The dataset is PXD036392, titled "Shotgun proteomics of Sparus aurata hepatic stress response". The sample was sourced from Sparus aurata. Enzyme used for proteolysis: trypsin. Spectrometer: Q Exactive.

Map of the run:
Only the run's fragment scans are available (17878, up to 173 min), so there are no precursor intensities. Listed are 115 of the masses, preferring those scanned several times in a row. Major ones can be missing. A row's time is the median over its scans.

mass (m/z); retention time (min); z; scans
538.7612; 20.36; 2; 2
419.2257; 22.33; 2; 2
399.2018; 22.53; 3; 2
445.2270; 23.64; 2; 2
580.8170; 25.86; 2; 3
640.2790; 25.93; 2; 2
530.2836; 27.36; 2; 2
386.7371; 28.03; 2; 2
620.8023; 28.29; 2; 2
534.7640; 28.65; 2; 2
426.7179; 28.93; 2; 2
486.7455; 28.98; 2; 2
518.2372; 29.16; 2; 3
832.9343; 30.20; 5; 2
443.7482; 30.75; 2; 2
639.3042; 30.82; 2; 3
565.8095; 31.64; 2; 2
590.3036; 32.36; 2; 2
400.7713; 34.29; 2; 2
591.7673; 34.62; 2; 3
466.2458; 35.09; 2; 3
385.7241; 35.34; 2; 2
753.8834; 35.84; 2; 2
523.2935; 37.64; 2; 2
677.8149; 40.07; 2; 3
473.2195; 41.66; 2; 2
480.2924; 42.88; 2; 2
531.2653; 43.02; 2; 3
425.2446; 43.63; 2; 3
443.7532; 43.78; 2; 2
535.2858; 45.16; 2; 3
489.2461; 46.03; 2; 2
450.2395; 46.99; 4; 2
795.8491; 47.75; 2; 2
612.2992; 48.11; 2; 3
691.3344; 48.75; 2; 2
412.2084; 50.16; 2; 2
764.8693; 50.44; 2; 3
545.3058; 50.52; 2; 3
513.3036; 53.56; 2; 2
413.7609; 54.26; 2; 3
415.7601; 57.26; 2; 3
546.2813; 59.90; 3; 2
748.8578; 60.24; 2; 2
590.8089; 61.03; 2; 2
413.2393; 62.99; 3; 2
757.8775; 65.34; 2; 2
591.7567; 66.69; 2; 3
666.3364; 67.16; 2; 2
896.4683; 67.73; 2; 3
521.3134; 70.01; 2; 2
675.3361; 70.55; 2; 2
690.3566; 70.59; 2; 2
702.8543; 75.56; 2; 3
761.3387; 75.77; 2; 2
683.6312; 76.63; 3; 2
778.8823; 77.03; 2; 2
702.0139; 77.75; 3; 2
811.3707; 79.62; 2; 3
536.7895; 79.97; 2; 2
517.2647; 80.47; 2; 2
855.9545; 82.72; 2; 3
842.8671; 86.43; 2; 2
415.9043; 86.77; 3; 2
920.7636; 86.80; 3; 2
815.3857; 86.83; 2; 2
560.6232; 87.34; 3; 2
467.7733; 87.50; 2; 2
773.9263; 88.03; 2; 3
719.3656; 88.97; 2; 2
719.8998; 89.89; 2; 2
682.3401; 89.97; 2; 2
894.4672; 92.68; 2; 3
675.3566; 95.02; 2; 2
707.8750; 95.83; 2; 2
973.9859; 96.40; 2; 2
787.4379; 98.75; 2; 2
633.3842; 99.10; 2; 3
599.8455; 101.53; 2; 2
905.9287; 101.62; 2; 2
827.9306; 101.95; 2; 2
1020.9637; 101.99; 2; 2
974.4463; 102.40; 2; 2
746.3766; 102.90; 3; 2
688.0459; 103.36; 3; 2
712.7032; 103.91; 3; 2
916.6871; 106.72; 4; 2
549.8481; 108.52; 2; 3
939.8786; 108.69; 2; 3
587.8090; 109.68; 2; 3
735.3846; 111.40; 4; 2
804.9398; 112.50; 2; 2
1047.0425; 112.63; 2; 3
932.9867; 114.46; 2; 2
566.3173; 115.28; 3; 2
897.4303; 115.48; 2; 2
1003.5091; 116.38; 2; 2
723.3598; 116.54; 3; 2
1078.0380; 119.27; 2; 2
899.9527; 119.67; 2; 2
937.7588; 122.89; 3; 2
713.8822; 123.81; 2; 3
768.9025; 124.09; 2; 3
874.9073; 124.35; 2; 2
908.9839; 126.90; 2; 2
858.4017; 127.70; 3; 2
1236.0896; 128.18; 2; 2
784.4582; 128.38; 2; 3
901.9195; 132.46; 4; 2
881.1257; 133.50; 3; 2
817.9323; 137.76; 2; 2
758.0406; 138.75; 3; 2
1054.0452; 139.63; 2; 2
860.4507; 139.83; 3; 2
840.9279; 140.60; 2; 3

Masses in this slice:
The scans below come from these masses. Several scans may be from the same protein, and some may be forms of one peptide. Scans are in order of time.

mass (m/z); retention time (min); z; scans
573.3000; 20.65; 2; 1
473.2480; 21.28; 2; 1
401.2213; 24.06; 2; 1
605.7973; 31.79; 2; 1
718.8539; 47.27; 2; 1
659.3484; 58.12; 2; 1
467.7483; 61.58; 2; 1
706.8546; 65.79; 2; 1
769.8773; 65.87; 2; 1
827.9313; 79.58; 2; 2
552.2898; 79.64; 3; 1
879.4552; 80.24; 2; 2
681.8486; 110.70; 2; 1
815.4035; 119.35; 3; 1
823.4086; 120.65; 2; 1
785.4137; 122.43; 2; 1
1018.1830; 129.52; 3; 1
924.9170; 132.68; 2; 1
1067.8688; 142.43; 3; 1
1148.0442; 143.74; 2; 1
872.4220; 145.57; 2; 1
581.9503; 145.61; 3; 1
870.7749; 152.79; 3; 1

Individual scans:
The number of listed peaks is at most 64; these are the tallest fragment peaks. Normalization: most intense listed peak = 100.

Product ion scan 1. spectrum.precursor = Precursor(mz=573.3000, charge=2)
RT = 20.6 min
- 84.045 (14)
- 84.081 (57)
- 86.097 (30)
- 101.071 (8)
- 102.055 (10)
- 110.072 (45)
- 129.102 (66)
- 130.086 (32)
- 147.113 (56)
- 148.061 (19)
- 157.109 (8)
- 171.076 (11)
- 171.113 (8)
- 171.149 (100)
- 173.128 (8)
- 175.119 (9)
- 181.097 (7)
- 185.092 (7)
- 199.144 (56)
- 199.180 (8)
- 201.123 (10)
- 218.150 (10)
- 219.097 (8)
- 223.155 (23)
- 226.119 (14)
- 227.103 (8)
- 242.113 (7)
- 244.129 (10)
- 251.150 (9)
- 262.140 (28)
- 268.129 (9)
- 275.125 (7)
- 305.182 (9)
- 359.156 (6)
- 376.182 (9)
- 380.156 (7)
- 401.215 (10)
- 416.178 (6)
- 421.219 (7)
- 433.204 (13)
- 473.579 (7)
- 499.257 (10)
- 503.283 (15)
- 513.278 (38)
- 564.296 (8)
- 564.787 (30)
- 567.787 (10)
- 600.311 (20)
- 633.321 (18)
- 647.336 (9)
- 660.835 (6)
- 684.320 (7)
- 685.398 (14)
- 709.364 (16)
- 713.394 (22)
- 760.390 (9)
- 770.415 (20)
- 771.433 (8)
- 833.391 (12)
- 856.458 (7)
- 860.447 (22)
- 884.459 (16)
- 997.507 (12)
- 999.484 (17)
Assignment: RQLDSLGNDK, 99%
Source protein: Cytoskeletal type II keratin 8 (A0A1S6JYS2)
Annotated peaks:
- 147.113: y1
- 262.140: y2
- 376.182: y3
- 433.204: y4
- 633.321: y6
- 513.278: b4
- 600.311: b5
- 713.394: b6
- 770.415: b7
- 884.459: b8
- 999.484: b9
- 129.102: y1-H2O
- 130.086: y1-NH3
- 244.129: y2-H2O
- 359.156: y3-NH3
- 416.178: y4-NH3
- 685.398: a6
- 856.458: a8
- 564.296: parent-H2O^2
- 564.787: parent-NH3^2
- 84.045: Imm-Q-NH3
- 84.081: Imm-K-NH3
- 86.097: Imm-L/I
- 101.071: Imm-Q
Likely co-fragmented peptide: VVTPSVHHGGVGSPTSAK (3+, m/z 572.97): b2 199.144, y2 218.150, y3 305.182, y5 503.283, y7 647.336, y10 860.447, y11 997.507

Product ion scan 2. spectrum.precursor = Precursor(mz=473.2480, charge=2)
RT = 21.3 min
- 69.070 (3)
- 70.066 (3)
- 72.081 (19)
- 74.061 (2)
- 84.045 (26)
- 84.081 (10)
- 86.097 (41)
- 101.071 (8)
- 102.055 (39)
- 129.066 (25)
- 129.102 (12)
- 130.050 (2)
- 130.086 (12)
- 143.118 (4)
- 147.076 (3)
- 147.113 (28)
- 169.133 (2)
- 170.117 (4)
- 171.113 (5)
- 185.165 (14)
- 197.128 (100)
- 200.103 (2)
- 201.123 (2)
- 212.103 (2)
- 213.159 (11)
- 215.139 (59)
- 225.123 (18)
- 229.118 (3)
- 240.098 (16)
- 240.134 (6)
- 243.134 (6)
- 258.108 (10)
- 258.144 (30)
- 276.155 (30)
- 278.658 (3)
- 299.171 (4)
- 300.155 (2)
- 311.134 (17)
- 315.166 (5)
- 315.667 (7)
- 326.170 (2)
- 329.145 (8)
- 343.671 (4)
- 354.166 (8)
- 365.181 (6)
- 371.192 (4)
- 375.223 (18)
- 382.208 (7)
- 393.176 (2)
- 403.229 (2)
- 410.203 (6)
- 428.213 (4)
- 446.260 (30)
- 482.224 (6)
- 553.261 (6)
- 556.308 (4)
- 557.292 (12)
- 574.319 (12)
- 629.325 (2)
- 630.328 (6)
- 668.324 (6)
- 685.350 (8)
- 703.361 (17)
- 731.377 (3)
Assignment: EIEQAVEK, 98%
Source protein: Alanine--glyoxylate aminotransferase (AGXT, A0A671UVS9)
Annotated peaks:
- 147.113: y1
- 276.155: y2
- 375.223: y3
- 446.260: y4
- 574.319: y5
- 703.361: y6
- 243.134: b2
- 129.102: y1-H2O
- 130.086: y1-NH3
- 258.144: y2-H2O
- 556.308: y5-H2O
- 557.292: y5-NH3
- 278.658: y5-H2O^2
- 685.350: y6-H2O
- 343.671: y6-NH3^2
- 225.123: b2-H2O
- 354.166: b3-H2O
- 482.224: b4-H2O
- 553.261: b5-H2O
- 102.055: a1
- 215.139: a2
- 143.118: AV-CO internal
- 171.113: AV internal
- 200.103: QA internal
- 201.123: VE-CO internal
- 229.118: VE internal
- 240.098: EQ-H2O internal
- 258.108: EQ internal
- 299.171: QAV internal
- 300.155: AVE internal
- 311.134: EQA-H2O internal
- 329.145: EQA internal
- 371.192: IEQ internal
- 428.213: EQAV internal
- 72.081: Imm-V
- 84.045: Imm-E-H2O
- 84.081: Imm-K-NH3
- 86.097: Imm-L/I
- 101.071: Imm-Q

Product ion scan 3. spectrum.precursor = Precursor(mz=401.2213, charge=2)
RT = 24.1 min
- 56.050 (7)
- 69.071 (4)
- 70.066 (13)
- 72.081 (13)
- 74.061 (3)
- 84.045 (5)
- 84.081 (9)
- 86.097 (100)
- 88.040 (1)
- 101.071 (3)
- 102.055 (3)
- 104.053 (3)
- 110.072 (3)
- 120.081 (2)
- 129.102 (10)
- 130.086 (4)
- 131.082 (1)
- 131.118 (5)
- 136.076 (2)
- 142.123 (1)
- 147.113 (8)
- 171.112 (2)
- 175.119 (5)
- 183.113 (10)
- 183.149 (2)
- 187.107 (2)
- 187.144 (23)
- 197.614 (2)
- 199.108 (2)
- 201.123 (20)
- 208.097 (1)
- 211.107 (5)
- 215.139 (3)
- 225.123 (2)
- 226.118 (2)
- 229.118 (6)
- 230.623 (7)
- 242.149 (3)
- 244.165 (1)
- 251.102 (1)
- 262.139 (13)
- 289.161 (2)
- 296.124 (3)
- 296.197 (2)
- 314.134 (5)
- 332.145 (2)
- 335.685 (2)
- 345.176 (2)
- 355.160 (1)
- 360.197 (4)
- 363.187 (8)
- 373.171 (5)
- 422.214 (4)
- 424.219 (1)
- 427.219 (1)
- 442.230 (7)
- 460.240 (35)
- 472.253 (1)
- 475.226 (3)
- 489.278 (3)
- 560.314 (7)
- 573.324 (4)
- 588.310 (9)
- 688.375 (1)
Assignment: EVIPTDK, 80%
Source protein: Malate dehydrogenase (MDH1, A0A671TE49), if the peptide is right
Annotated peaks:
- 147.113: y1
- 262.139: y2
- 363.187: y3
- 460.240: y4
- 230.623: y4^2
- 573.324: y5
- 229.118: b2
- 129.102: y1-H2O
- 130.086: y1-NH3
- 345.176: y3-H2O
- 442.230: y4-H2O
- 211.107: b2-H2O
- 102.055: a1
- 201.123: a2
- 171.112: PT-CO internal
- 199.108: PT internal
- 296.124: PTD-H2O internal
- 314.134: PTD internal
- 427.219: IPTD internal
- 70.066: Imm-P
- 72.081: Imm-V
- 74.061: Imm-T
- 84.045: Imm-E-H2O
- 84.081: Imm-K-NH3
- 86.097: Imm-L/I
- 88.040: Imm-D

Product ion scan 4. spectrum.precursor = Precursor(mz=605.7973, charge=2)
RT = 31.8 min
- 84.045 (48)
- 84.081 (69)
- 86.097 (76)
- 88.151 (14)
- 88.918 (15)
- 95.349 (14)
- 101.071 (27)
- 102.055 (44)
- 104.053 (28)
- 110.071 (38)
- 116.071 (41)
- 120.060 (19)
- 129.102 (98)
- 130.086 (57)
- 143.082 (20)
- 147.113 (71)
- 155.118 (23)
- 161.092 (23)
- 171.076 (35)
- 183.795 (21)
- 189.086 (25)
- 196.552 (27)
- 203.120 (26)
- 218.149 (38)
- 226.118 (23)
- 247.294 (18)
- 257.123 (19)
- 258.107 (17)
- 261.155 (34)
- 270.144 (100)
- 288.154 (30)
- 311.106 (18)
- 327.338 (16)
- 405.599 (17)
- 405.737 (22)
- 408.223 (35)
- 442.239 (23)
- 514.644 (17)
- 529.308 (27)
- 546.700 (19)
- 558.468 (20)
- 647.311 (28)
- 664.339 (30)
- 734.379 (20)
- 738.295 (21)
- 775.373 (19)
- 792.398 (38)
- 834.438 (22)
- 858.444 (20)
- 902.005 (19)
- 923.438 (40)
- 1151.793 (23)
Assignment: STVMQQQFNK, 99%
Source protein: Talin 1 (TLN1, A0A671YDV1)
Annotated peaks:
- 147.113: y1
- 261.155: y2
- 408.223: y3
- 664.339: y5
- 792.398: y6
- 923.438: y7
- 189.086: b2
- 288.154: b3
- 129.102: y1-H2O
- 130.086: y1-NH3
- 647.311: y5-NH3
- 775.373: y6-NH3
- 171.076: b2-H2O
- 270.144: b3-H2O
- 161.092: a2
- 84.045: Imm-Q-NH3
- 84.081: Imm-K-NH3
- 101.071: Imm-Q
- 104.053: Imm-M

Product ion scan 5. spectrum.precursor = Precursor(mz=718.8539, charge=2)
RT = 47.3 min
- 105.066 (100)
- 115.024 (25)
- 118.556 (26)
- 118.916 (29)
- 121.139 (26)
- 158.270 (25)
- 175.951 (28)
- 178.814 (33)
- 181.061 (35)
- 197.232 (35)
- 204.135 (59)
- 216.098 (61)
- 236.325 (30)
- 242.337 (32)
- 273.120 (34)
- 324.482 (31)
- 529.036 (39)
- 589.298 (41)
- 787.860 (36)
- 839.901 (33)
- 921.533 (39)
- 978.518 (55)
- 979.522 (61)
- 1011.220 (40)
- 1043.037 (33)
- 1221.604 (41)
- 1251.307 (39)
Assignment: SQGGEPTYNISVGK, 90%
Source protein: Profilin (PFN2, A0A671ULN2)
Annotated peaks:
- 204.135: y2
- 978.518: y9
- 1221.604: y12
- 216.098: b2
- 273.120: b3
- 589.298: PTYNI internal
- 979.522: y9 isotope

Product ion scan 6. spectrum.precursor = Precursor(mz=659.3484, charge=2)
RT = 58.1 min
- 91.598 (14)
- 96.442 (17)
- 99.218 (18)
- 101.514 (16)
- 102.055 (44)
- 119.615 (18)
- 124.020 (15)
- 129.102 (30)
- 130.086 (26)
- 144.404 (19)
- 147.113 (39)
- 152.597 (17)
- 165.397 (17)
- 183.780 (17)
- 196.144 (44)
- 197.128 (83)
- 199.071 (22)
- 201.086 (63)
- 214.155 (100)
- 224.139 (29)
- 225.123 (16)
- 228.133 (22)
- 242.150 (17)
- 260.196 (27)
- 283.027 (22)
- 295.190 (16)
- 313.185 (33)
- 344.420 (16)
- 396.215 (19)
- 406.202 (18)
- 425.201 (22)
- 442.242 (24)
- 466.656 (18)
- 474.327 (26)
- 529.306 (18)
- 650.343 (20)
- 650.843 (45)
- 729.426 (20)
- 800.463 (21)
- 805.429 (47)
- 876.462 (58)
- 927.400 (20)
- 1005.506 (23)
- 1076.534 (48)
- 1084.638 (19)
Assignment: QLAEASEDTILK, 99%
Source protein: ATP synthase F(0) complex subunit e, mitochondrial (ATP5I, A0A0F6MX52)
Annotated peaks:
- 147.113: y1
- 260.196: y2
- 474.327: y4
- 805.429: y7
- 876.462: y8
- 1005.506: y9
- 1076.534: y10
- 242.150: b2
- 313.185: b3
- 129.102: y1-H2O
- 130.086: y1-NH3
- 224.139: b2-H2O
- 225.123: b2-NH3
- 425.201: b4-NH3
- 927.400: b9-H2O
- 214.155: a2
- 650.343: parent-H2O^2
- 201.086: AE internal
- 102.055: Imm-E

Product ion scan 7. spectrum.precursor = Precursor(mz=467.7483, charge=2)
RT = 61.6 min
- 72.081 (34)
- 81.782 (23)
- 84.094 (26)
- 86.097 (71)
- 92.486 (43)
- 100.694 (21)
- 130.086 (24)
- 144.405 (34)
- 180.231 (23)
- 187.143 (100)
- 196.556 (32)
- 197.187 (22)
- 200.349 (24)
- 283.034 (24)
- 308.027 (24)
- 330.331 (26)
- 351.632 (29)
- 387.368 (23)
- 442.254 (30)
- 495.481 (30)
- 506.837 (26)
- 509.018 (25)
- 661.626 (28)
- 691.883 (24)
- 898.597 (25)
Assignment: unassigned

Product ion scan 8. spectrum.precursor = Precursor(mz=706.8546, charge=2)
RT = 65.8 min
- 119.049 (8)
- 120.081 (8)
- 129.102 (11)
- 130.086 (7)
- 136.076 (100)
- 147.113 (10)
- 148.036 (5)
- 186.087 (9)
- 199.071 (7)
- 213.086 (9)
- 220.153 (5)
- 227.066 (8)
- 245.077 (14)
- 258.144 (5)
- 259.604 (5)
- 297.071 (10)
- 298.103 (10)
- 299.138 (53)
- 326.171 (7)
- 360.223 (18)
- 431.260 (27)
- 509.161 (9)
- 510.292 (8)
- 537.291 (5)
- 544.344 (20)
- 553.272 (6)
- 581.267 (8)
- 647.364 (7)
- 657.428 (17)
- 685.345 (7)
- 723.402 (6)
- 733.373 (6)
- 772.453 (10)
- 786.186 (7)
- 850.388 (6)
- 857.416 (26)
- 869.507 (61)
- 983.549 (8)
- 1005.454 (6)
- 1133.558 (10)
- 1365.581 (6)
Assignment: EDANNPDILANVK, 99%
Source protein: RRM domain-containing protein (A0A671Y6Y4)
Annotated peaks:
- 147.113: y1
- 360.223: y3
- 431.260: y4
- 544.344: y5
- 657.428: y6
- 772.453: y7
- 869.507: y8
- 983.549: y9
- 245.077: b2
- 129.102: y1-H2O
- 130.086: y1-NH3
- 227.066: b2-H2O
- 298.103: b3-H2O
- 326.171: PDI internal
- 510.292: PDILA internal

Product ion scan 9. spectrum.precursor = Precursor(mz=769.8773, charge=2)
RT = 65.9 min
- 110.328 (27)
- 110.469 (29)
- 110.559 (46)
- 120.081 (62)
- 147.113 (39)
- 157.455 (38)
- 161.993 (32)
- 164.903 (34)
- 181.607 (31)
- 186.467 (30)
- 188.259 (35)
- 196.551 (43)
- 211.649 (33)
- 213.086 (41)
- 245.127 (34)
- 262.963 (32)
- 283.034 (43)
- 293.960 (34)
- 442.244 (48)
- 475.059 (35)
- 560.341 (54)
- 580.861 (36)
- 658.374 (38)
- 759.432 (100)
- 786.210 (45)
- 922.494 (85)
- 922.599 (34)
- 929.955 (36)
Assignment: FPDEQYAQAGATIK, 90%
Source protein: NAD(P) transhydrogenase, mitochondrial (NNT, A0A671Y162)
Annotated peaks:
- 147.113: y1
- 560.341: y6
- 759.432: y8
- 922.494: y9
- 245.127: b2
- 120.081: Imm-F

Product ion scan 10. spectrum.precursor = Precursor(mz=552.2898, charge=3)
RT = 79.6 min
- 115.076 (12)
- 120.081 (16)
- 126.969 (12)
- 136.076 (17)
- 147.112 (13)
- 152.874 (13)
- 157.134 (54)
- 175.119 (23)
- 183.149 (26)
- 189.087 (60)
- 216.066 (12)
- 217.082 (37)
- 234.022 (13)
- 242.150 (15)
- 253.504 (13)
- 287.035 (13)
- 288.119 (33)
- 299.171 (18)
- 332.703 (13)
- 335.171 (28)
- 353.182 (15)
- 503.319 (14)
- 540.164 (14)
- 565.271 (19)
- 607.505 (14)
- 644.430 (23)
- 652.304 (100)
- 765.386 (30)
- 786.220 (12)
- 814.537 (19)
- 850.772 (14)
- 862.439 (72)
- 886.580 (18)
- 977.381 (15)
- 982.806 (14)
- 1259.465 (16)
Assignment: ALNAPPGTAPISFNER, 90%
Source protein: Alanine--glyoxylate aminotransferase (AGXT, A0A671UVS9)
Annotated peaks:
- 175.119: y1
- 565.271: y4
- 652.304: y5
- 765.386: y6
- 862.439: y7
- 299.171: b3
- 353.182: b4-NH3
- 157.134: a2
- 120.081: Imm-F

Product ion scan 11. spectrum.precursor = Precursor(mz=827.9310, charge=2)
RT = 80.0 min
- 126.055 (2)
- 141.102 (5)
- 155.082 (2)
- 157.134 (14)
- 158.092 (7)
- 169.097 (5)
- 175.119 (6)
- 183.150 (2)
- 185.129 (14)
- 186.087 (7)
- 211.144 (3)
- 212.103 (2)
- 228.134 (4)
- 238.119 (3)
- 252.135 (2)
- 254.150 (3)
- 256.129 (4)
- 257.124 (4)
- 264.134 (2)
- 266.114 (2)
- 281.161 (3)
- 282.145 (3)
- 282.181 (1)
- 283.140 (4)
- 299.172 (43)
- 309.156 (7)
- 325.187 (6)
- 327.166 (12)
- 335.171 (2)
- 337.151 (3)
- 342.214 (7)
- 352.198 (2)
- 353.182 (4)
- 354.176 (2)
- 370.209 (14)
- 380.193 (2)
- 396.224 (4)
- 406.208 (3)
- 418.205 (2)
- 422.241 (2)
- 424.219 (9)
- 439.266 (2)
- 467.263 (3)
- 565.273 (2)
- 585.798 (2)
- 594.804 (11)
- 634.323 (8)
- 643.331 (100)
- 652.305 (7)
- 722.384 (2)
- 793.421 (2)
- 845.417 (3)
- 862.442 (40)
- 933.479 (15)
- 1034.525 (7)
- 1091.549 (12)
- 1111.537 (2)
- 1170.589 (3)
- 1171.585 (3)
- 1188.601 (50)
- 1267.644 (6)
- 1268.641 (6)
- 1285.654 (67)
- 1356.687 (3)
Same neutral mass as scan 10, at another charge and at about the same time. Shared peaks include that scan's b3, y1, y4, y5 and y7.
Assignment: ALNAPPGTAPISFNER, 99%
Source protein: Alanine--glyoxylate aminotransferase (AGXT, A0A671UVS9)
Annotated peaks:
- 175.119: y1
- 418.205: y3
- 565.273: y4
- 652.305: y5
- 862.442: y7
- 933.479: y8
- 1034.525: y9
- 1091.549: y10
- 1188.601: y11
- 594.804: y11^2
- 1285.654: y12
- 643.331: y12^2
- 1356.687: y13
- 185.129: b2
- 299.172: b3
- 370.209: b4
- 467.263: b5
- 722.384: b8
- 793.421: b9
- 158.092: y1-NH3
- 845.417: y7-NH3
- 1170.589: y11-H2O
- 1171.585: y11-NH3
- 585.798: y11-H2O^2
- 1267.644: y12-H2O
- 634.323: y12-H2O^2
- 281.161: b3-H2O
- 282.145: b3-NH3
- 352.198: b4-H2O
- 353.182: b4-NH3
- 157.134: a2
- 342.214: a4
- 439.266: a5
- 141.102: AP-CO internal
- 155.082: PG internal
- 169.097: AP internal
- 183.150: PI-CO internal
- 186.087: NA internal
- 211.144: PI internal
- 228.134: LN internal
- 238.119: PGT-H2O internal
- 252.135: PPG internal
- 256.129: PGT internal
- 282.181: API internal
- 283.140: NAP internal
- 327.166: PGTA internal
- 380.193: NAPP internal
- 396.224: LNAP internal
- 424.219: PPGTA internal
- 1268.641: y12-H2O isotope

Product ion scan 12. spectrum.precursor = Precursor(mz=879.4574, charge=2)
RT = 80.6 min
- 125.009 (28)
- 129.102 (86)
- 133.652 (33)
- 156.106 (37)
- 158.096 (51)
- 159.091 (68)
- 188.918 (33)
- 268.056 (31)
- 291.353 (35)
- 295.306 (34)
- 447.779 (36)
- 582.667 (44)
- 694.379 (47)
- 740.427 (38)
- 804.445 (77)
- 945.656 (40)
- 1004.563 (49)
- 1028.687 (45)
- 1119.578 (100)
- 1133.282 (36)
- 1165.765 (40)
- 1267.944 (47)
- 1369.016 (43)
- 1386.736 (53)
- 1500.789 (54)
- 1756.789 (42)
Assignment: WAGGPGLDSITADEIKK, 90%
Source protein: Profilin (LOC115578193, A0A671WUP5)
Annotated peaks:
- 804.445: y7
- 1004.563: y9
- 1119.578: y10
- 1386.736: y13
- 1500.789: y15
- 129.102: y1-H2O
- 159.091: Imm-W

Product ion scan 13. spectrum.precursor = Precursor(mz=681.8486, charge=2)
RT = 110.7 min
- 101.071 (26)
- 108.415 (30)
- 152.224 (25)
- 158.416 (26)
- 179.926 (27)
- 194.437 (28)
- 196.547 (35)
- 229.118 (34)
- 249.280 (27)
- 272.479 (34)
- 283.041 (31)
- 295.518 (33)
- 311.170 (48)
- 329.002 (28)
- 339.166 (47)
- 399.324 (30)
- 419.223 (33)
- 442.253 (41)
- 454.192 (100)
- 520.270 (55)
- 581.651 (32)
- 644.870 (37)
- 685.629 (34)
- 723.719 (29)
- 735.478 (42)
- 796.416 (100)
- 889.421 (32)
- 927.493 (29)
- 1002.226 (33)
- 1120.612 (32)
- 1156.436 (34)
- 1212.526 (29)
Assignment: [Gln->pyro-Glu]-QNIDILYTGSQK, 90%
Source protein: Alanine--glyoxylate aminotransferase (AGXT, A0A671UVS9)
Annotated peaks:
- 419.223: y4
- 520.270: y5
- 796.416: y7
- 339.166: b3
- 454.192: b4
- 311.170: a3
- 101.071: Imm-Q

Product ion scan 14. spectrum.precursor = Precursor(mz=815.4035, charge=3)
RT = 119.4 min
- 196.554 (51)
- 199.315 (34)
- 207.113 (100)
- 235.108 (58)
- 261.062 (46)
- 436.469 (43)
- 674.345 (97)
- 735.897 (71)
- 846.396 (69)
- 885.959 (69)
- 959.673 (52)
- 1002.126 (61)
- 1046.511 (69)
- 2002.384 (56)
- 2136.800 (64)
Assignment: YAEYFLRPMVQSLGDSSPEVR, 90%
Source protein: Karyopherin (importin) beta 3 (IPO5, A0A671UIE3)
Annotated peaks:
- 674.345: y6
- 846.396: y8
- 1046.511: y10
- 885.959: y16^2
- 235.108: b2
- 207.113: a2

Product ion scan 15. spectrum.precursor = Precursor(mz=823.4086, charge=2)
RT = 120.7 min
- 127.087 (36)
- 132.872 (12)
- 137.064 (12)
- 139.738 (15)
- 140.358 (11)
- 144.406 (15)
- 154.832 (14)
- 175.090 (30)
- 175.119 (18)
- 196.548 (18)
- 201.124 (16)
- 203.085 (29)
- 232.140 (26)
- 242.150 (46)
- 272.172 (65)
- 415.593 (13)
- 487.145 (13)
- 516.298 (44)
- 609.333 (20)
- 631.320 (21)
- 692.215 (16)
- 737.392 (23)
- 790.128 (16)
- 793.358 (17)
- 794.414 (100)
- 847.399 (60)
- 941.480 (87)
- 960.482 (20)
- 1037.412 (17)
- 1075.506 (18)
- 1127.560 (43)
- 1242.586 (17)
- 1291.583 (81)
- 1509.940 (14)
Assignment: LQLDESTRQLDDGR, 60%
Source protein: Kinesin-like protein KIFC3 (KIFC3, A0A671UKT5), if the peptide is right
Annotated peaks:
- 175.119: y1
- 232.140: y2
- 960.482: y8
- 1291.583: y11
- 242.150: b2

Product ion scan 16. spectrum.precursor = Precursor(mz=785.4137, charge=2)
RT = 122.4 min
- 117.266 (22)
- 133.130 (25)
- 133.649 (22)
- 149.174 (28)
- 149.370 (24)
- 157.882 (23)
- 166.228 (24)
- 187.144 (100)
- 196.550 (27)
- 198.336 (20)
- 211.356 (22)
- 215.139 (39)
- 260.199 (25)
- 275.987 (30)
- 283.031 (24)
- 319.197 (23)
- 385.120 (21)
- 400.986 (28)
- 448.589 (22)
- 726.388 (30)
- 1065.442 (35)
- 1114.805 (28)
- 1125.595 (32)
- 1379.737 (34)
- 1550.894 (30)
Assignment: TLTESALQMLYTAK, 90%
Source protein: Talin 1 (TLN1, A0A671YDV1)
Annotated peaks:
- 319.197: y3
- 726.388: y6
- 1125.595: y10
- 215.139: b2
- 187.144: a2

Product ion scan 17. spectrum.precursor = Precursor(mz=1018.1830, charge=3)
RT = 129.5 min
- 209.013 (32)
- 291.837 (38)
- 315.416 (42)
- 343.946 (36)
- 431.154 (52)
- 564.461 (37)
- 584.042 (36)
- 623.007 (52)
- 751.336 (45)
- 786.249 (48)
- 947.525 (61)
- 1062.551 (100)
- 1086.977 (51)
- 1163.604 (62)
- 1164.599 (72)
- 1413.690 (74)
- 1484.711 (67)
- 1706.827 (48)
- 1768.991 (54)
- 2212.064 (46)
Assignment: IYEAHVGIASPESTIASYTN[Deamidated]FTTNVLPR, 60%
Source protein: 1,4-alpha-glucan branching enzyme (GBE1, A0A671V463), if the peptide is right
Annotated peaks:
- 947.525: y8
- 1062.551: y9
- 1163.604: y10
- 1413.690: y12
- 1164.599: y10 isotope

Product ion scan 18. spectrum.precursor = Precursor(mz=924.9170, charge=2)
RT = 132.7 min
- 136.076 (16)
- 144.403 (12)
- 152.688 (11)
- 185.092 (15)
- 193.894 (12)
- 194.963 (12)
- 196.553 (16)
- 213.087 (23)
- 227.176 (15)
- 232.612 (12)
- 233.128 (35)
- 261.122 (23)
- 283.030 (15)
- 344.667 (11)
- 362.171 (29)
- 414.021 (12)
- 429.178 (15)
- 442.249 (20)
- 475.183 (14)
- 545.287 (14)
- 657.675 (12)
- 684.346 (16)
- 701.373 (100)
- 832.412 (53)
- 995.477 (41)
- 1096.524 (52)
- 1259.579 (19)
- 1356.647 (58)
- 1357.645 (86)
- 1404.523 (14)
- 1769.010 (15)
Assignment: ETFDPYTYMPFGAGPR, 90%
Source protein: Cytochrome P450 3A (LOC115579252, A0A671TVE8)
Annotated peaks:
- 701.373: y7
- 832.412: y8
- 995.477: y9
- 1096.524: y10
- 1259.579: y11
- 1356.647: y12
- 684.346: y7-NH3
- 213.087: b2-H2O
- 475.183: b4-H2O
- 233.128: PY-CO internal
- 261.122: PY internal
- 362.171: PYT internal
- 136.076: Imm-Y
- 1357.645: y12 isotope

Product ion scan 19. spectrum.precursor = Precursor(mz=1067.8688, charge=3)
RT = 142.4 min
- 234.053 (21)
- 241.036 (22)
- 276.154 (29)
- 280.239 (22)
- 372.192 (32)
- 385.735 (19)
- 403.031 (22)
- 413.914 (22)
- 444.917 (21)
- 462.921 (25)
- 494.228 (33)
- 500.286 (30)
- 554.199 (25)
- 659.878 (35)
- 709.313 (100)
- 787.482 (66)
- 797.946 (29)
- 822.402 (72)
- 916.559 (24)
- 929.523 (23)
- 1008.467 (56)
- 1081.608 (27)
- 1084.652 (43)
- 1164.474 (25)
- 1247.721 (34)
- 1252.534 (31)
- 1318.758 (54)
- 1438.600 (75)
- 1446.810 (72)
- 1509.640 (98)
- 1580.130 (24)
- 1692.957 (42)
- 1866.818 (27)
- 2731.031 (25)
Assignment: GFSLLLRPTVYAQFVAGEDEGEISQSMEK, 90%
Source protein: Proline dehydrogenase (PRODH2, A0A671YGP0)
Annotated peaks:
- 276.154: y2
- 494.228: y4
- 709.313: y6
- 822.402: y7
- 1008.467: y9
- 1252.534: y11
- 1438.600: y13
- 1509.640: y14
- 787.482: b7
- 1084.652: b10
- 1247.721: b11
- 1318.758: b12
- 659.878: b12^2
- 1446.810: b13
- 1692.957: b15
- 1866.818: y17-NH3
- 500.286: b5-H2O
- 385.735: b7-NH3^2

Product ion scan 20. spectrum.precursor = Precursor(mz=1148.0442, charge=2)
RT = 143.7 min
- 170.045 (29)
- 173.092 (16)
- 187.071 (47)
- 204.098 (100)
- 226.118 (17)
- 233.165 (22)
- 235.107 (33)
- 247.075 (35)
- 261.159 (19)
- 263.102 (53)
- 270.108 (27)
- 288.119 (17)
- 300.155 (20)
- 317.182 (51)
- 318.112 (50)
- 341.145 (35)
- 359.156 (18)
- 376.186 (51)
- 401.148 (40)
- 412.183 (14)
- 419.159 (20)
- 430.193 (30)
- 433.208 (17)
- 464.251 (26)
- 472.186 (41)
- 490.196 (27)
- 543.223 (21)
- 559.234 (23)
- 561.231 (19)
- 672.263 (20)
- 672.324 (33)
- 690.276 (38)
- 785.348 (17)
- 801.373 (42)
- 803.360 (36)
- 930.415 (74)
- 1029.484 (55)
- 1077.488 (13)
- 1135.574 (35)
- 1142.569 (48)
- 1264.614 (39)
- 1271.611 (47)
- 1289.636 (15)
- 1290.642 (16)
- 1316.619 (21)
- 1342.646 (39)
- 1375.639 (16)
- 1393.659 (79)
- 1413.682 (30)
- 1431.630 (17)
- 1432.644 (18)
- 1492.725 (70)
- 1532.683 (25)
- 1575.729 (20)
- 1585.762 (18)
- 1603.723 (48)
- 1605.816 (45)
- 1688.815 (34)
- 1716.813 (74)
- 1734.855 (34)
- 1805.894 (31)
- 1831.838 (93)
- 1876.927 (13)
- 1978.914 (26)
Assignment: MDATAAELVEERDTALDFLGQ, 99%
Source protein: Malate dehydrogenase (MDH1, A0A671TE49)
Annotated peaks:
- 204.098: y2
- 317.182: y3
- 464.251: y4
- 1135.574: y10
- 1264.614: y11
- 1393.659: y12
- 1492.725: y13
- 1605.816: y14
- 1734.855: y15
- 1805.894: y16
- 1876.927: y17
- 247.075: b2
- 318.112: b3
- 419.159: b4
- 490.196: b5
- 561.231: b6
- 690.276: b7
- 803.360: b8
- 1316.619: b12
- 1431.630: b13
- 1532.683: b14
- 1603.723: b15
- 1716.813: b16
- 1831.838: b17
- 1978.914: b18
- 187.071: y2-NH3
- 300.155: y3-NH3
- 1375.639: y12-H2O
- 401.148: b4-H2O
- 472.186: b5-H2O
- 543.223: b6-H2O
- 672.263: b7-H2O
- 785.348: b8-H2O
- 1575.729: a15
- 1688.815: a16
- 173.092: AT internal
- 233.165: FL-CO internal
- 235.107: DF-CO internal
- 261.159: FL internal
- 263.102: DF internal
- 270.108: DAT-H2O internal
- 288.119: DAT internal
- 359.156: DATA internal
- 376.186: LDF internal
- 433.208: DFLG internal
- 1432.644: b13 isotope

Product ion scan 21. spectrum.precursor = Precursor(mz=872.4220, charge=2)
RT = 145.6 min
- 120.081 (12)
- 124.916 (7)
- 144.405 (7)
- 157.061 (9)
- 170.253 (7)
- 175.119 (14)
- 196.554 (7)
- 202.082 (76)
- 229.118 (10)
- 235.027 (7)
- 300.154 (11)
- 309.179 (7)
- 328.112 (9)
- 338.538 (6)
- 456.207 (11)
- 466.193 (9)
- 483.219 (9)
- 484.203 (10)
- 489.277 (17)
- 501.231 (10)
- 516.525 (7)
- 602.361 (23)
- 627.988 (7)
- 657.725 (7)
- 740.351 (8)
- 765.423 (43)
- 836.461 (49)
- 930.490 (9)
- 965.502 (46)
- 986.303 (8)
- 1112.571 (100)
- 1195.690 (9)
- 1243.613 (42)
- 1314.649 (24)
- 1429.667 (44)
Assignment: SNIDAMFEAYISNLR, 99%
Source protein: Cytoskeletal type II keratin 8 (A0A1S6JYS2)
Annotated peaks:
- 175.119: y1
- 489.277: y4
- 602.361: y5
- 765.423: y6
- 836.461: y7
- 965.502: y8
- 1112.571: y9
- 1243.613: y10
- 1314.649: y11
- 1429.667: y12
- 202.082: b2
- 501.231: b5
- 483.219: b5-H2O
- 484.203: b5-NH3
- 229.118: ID internal
- 300.154: IDA internal
- 120.081: Imm-F

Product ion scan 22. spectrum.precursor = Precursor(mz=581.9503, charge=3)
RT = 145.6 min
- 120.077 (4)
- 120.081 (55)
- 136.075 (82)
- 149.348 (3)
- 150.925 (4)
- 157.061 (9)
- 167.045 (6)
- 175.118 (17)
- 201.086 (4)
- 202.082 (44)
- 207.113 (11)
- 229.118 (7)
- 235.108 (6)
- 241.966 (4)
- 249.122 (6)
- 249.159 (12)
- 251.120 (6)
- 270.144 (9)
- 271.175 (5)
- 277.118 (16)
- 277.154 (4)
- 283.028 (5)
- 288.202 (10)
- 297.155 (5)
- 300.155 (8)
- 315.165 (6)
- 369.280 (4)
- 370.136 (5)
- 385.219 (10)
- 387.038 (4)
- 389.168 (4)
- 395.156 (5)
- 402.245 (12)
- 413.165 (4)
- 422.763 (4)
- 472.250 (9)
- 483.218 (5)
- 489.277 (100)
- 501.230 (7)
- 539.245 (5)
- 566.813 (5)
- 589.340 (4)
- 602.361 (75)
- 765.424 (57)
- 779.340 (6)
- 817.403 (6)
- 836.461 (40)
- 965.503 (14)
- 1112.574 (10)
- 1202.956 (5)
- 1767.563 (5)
Same neutral mass as scan 21, at another charge and at about the same time. Shared peaks include that scan's b5, y1, y4, y5, y6, y7, y8 and y9.
Assignment: SNIDAMFEAYISNLR, 99%
Source protein: Cytoskeletal type II keratin 8 (A0A1S6JYS2)
Annotated peaks:
- 175.118: y1
- 288.202: y2
- 402.245: y3
- 489.277: y4
- 602.361: y5
- 765.424: y6
- 836.461: y7
- 965.503: y8
- 1112.574: y9
- 202.082: b2
- 315.165: b3
- 501.230: b5
- 779.340: b7
- 271.175: y2-NH3
- 385.219: y3-NH3
- 472.250: y4-NH3
- 297.155: b3-H2O
- 413.165: b4-NH3
- 483.218: b5-H2O
- 201.086: EA internal
- 207.113: AY-CO internal
- 229.118: ID internal
- 235.108: AY internal
- 249.122: FE-CO internal
- 249.159: YI-CO internal
- 277.118: FE internal
- 277.154: YI internal
- 300.155: IDA internal
- 120.081: Imm-F
- 136.075: Imm-Y

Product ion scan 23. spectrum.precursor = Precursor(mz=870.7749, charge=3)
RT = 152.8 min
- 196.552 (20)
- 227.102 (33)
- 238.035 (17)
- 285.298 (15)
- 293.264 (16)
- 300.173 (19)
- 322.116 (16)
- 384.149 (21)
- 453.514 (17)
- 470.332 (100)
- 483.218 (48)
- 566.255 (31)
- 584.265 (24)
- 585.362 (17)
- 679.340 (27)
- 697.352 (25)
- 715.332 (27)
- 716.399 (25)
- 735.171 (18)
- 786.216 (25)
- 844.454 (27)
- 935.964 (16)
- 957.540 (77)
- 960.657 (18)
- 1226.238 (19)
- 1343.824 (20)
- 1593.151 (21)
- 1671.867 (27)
Assignment: [Acetyl]-AEPGDNVTIPEFNNLLQMDPLLK, 90%
Source protein: 1,4-alpha-glucan branching enzyme (GBE1, A0A671V463)
Annotated peaks:
- 470.332: y4
- 585.362: y5
- 716.399: y6
- 844.454: y7
- 957.540: y8
- 1671.867: y14
- 384.149: PGDN internal
- 483.218: PGDNV internal
- 584.265: PGDNVT internal

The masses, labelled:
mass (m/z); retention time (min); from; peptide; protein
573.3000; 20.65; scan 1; RQLDSLGNDK; Cytoskeletal type II keratin 8 (A0A1S6JYS2)
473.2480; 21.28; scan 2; EIEQAVEK; AGXT
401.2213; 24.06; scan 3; EVIPTDK (uncertain); MDH1, if the peptide is right
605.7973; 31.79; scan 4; STVMQQQFNK; TLN1
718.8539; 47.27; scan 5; SQGGEPTYNISVGK; PFN2
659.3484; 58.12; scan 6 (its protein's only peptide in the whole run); QLAEASEDTILK; ATP5I (rests on one peptide)
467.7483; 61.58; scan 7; unknown; -
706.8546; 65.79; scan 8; EDANNPDILANVK; RRM domain-containing protein (A0A671Y6Y4)
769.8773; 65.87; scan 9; FPDEQYAQAGATIK; NNT
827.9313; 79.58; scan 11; ALNAPPGTAPISFNER; AGXT
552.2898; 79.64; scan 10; ALNAPPGTAPISFNER; AGXT
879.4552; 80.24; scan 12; WAGGPGLDSITADEIKK; Profilin (A0A671WUP5)
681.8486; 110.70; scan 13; [Gln->pyro-Glu]-QNIDILYTGSQK; AGXT
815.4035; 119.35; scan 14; YAEYFLRPMVQSLGDSSPEVR; IPO5
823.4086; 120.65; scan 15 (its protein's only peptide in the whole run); LQLDESTRQLDDGR (uncertain); KIFC3, if the peptide is right (rests on one peptide)
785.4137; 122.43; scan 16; TLTESALQMLYTAK; TLN1
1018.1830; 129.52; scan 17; IYEAHVGIASPESTIASYTN[Deamidated]FTTNVLPR (uncertain); GBE1, if the peptide is right
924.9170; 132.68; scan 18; ETFDPYTYMPFGAGPR; Cytochrome P450 3A (A0A671TVE8)
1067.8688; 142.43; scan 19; GFSLLLRPTVYAQFVAGEDEGEISQSMEK; PRODH2
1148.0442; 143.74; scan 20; MDATAAELVEERDTALDFLGQ; MDH1
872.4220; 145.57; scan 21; SNIDAMFEAYISNLR; Cytoskeletal type II keratin 8 (A0A1S6JYS2)
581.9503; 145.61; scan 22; SNIDAMFEAYISNLR; Cytoskeletal type II keratin 8 (A0A1S6JYS2)
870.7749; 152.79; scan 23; [Acetyl]-AEPGDNVTIPEFNNLLQMDPLLK; GBE1

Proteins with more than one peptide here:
- Scans 1, 21 and 22: 2 peptides of Cytoskeletal type II keratin 8 (A0A1S6JYS2). These scans cover residues 164-188 of its 540 residues.
- Scans 2, 10, 11 and 13: 3 peptides of Alanine--glyoxylate aminotransferase (AGXT, A0A671UVS9). These scans cover residues 234-241 and 294-321 of its 489 residues.
- Scans 4 and 16: 2 peptides of Talin 1 (TLN1, A0A671YDV1). These scans cover residues 429-438 and 1769-1782 of its 2544 residues.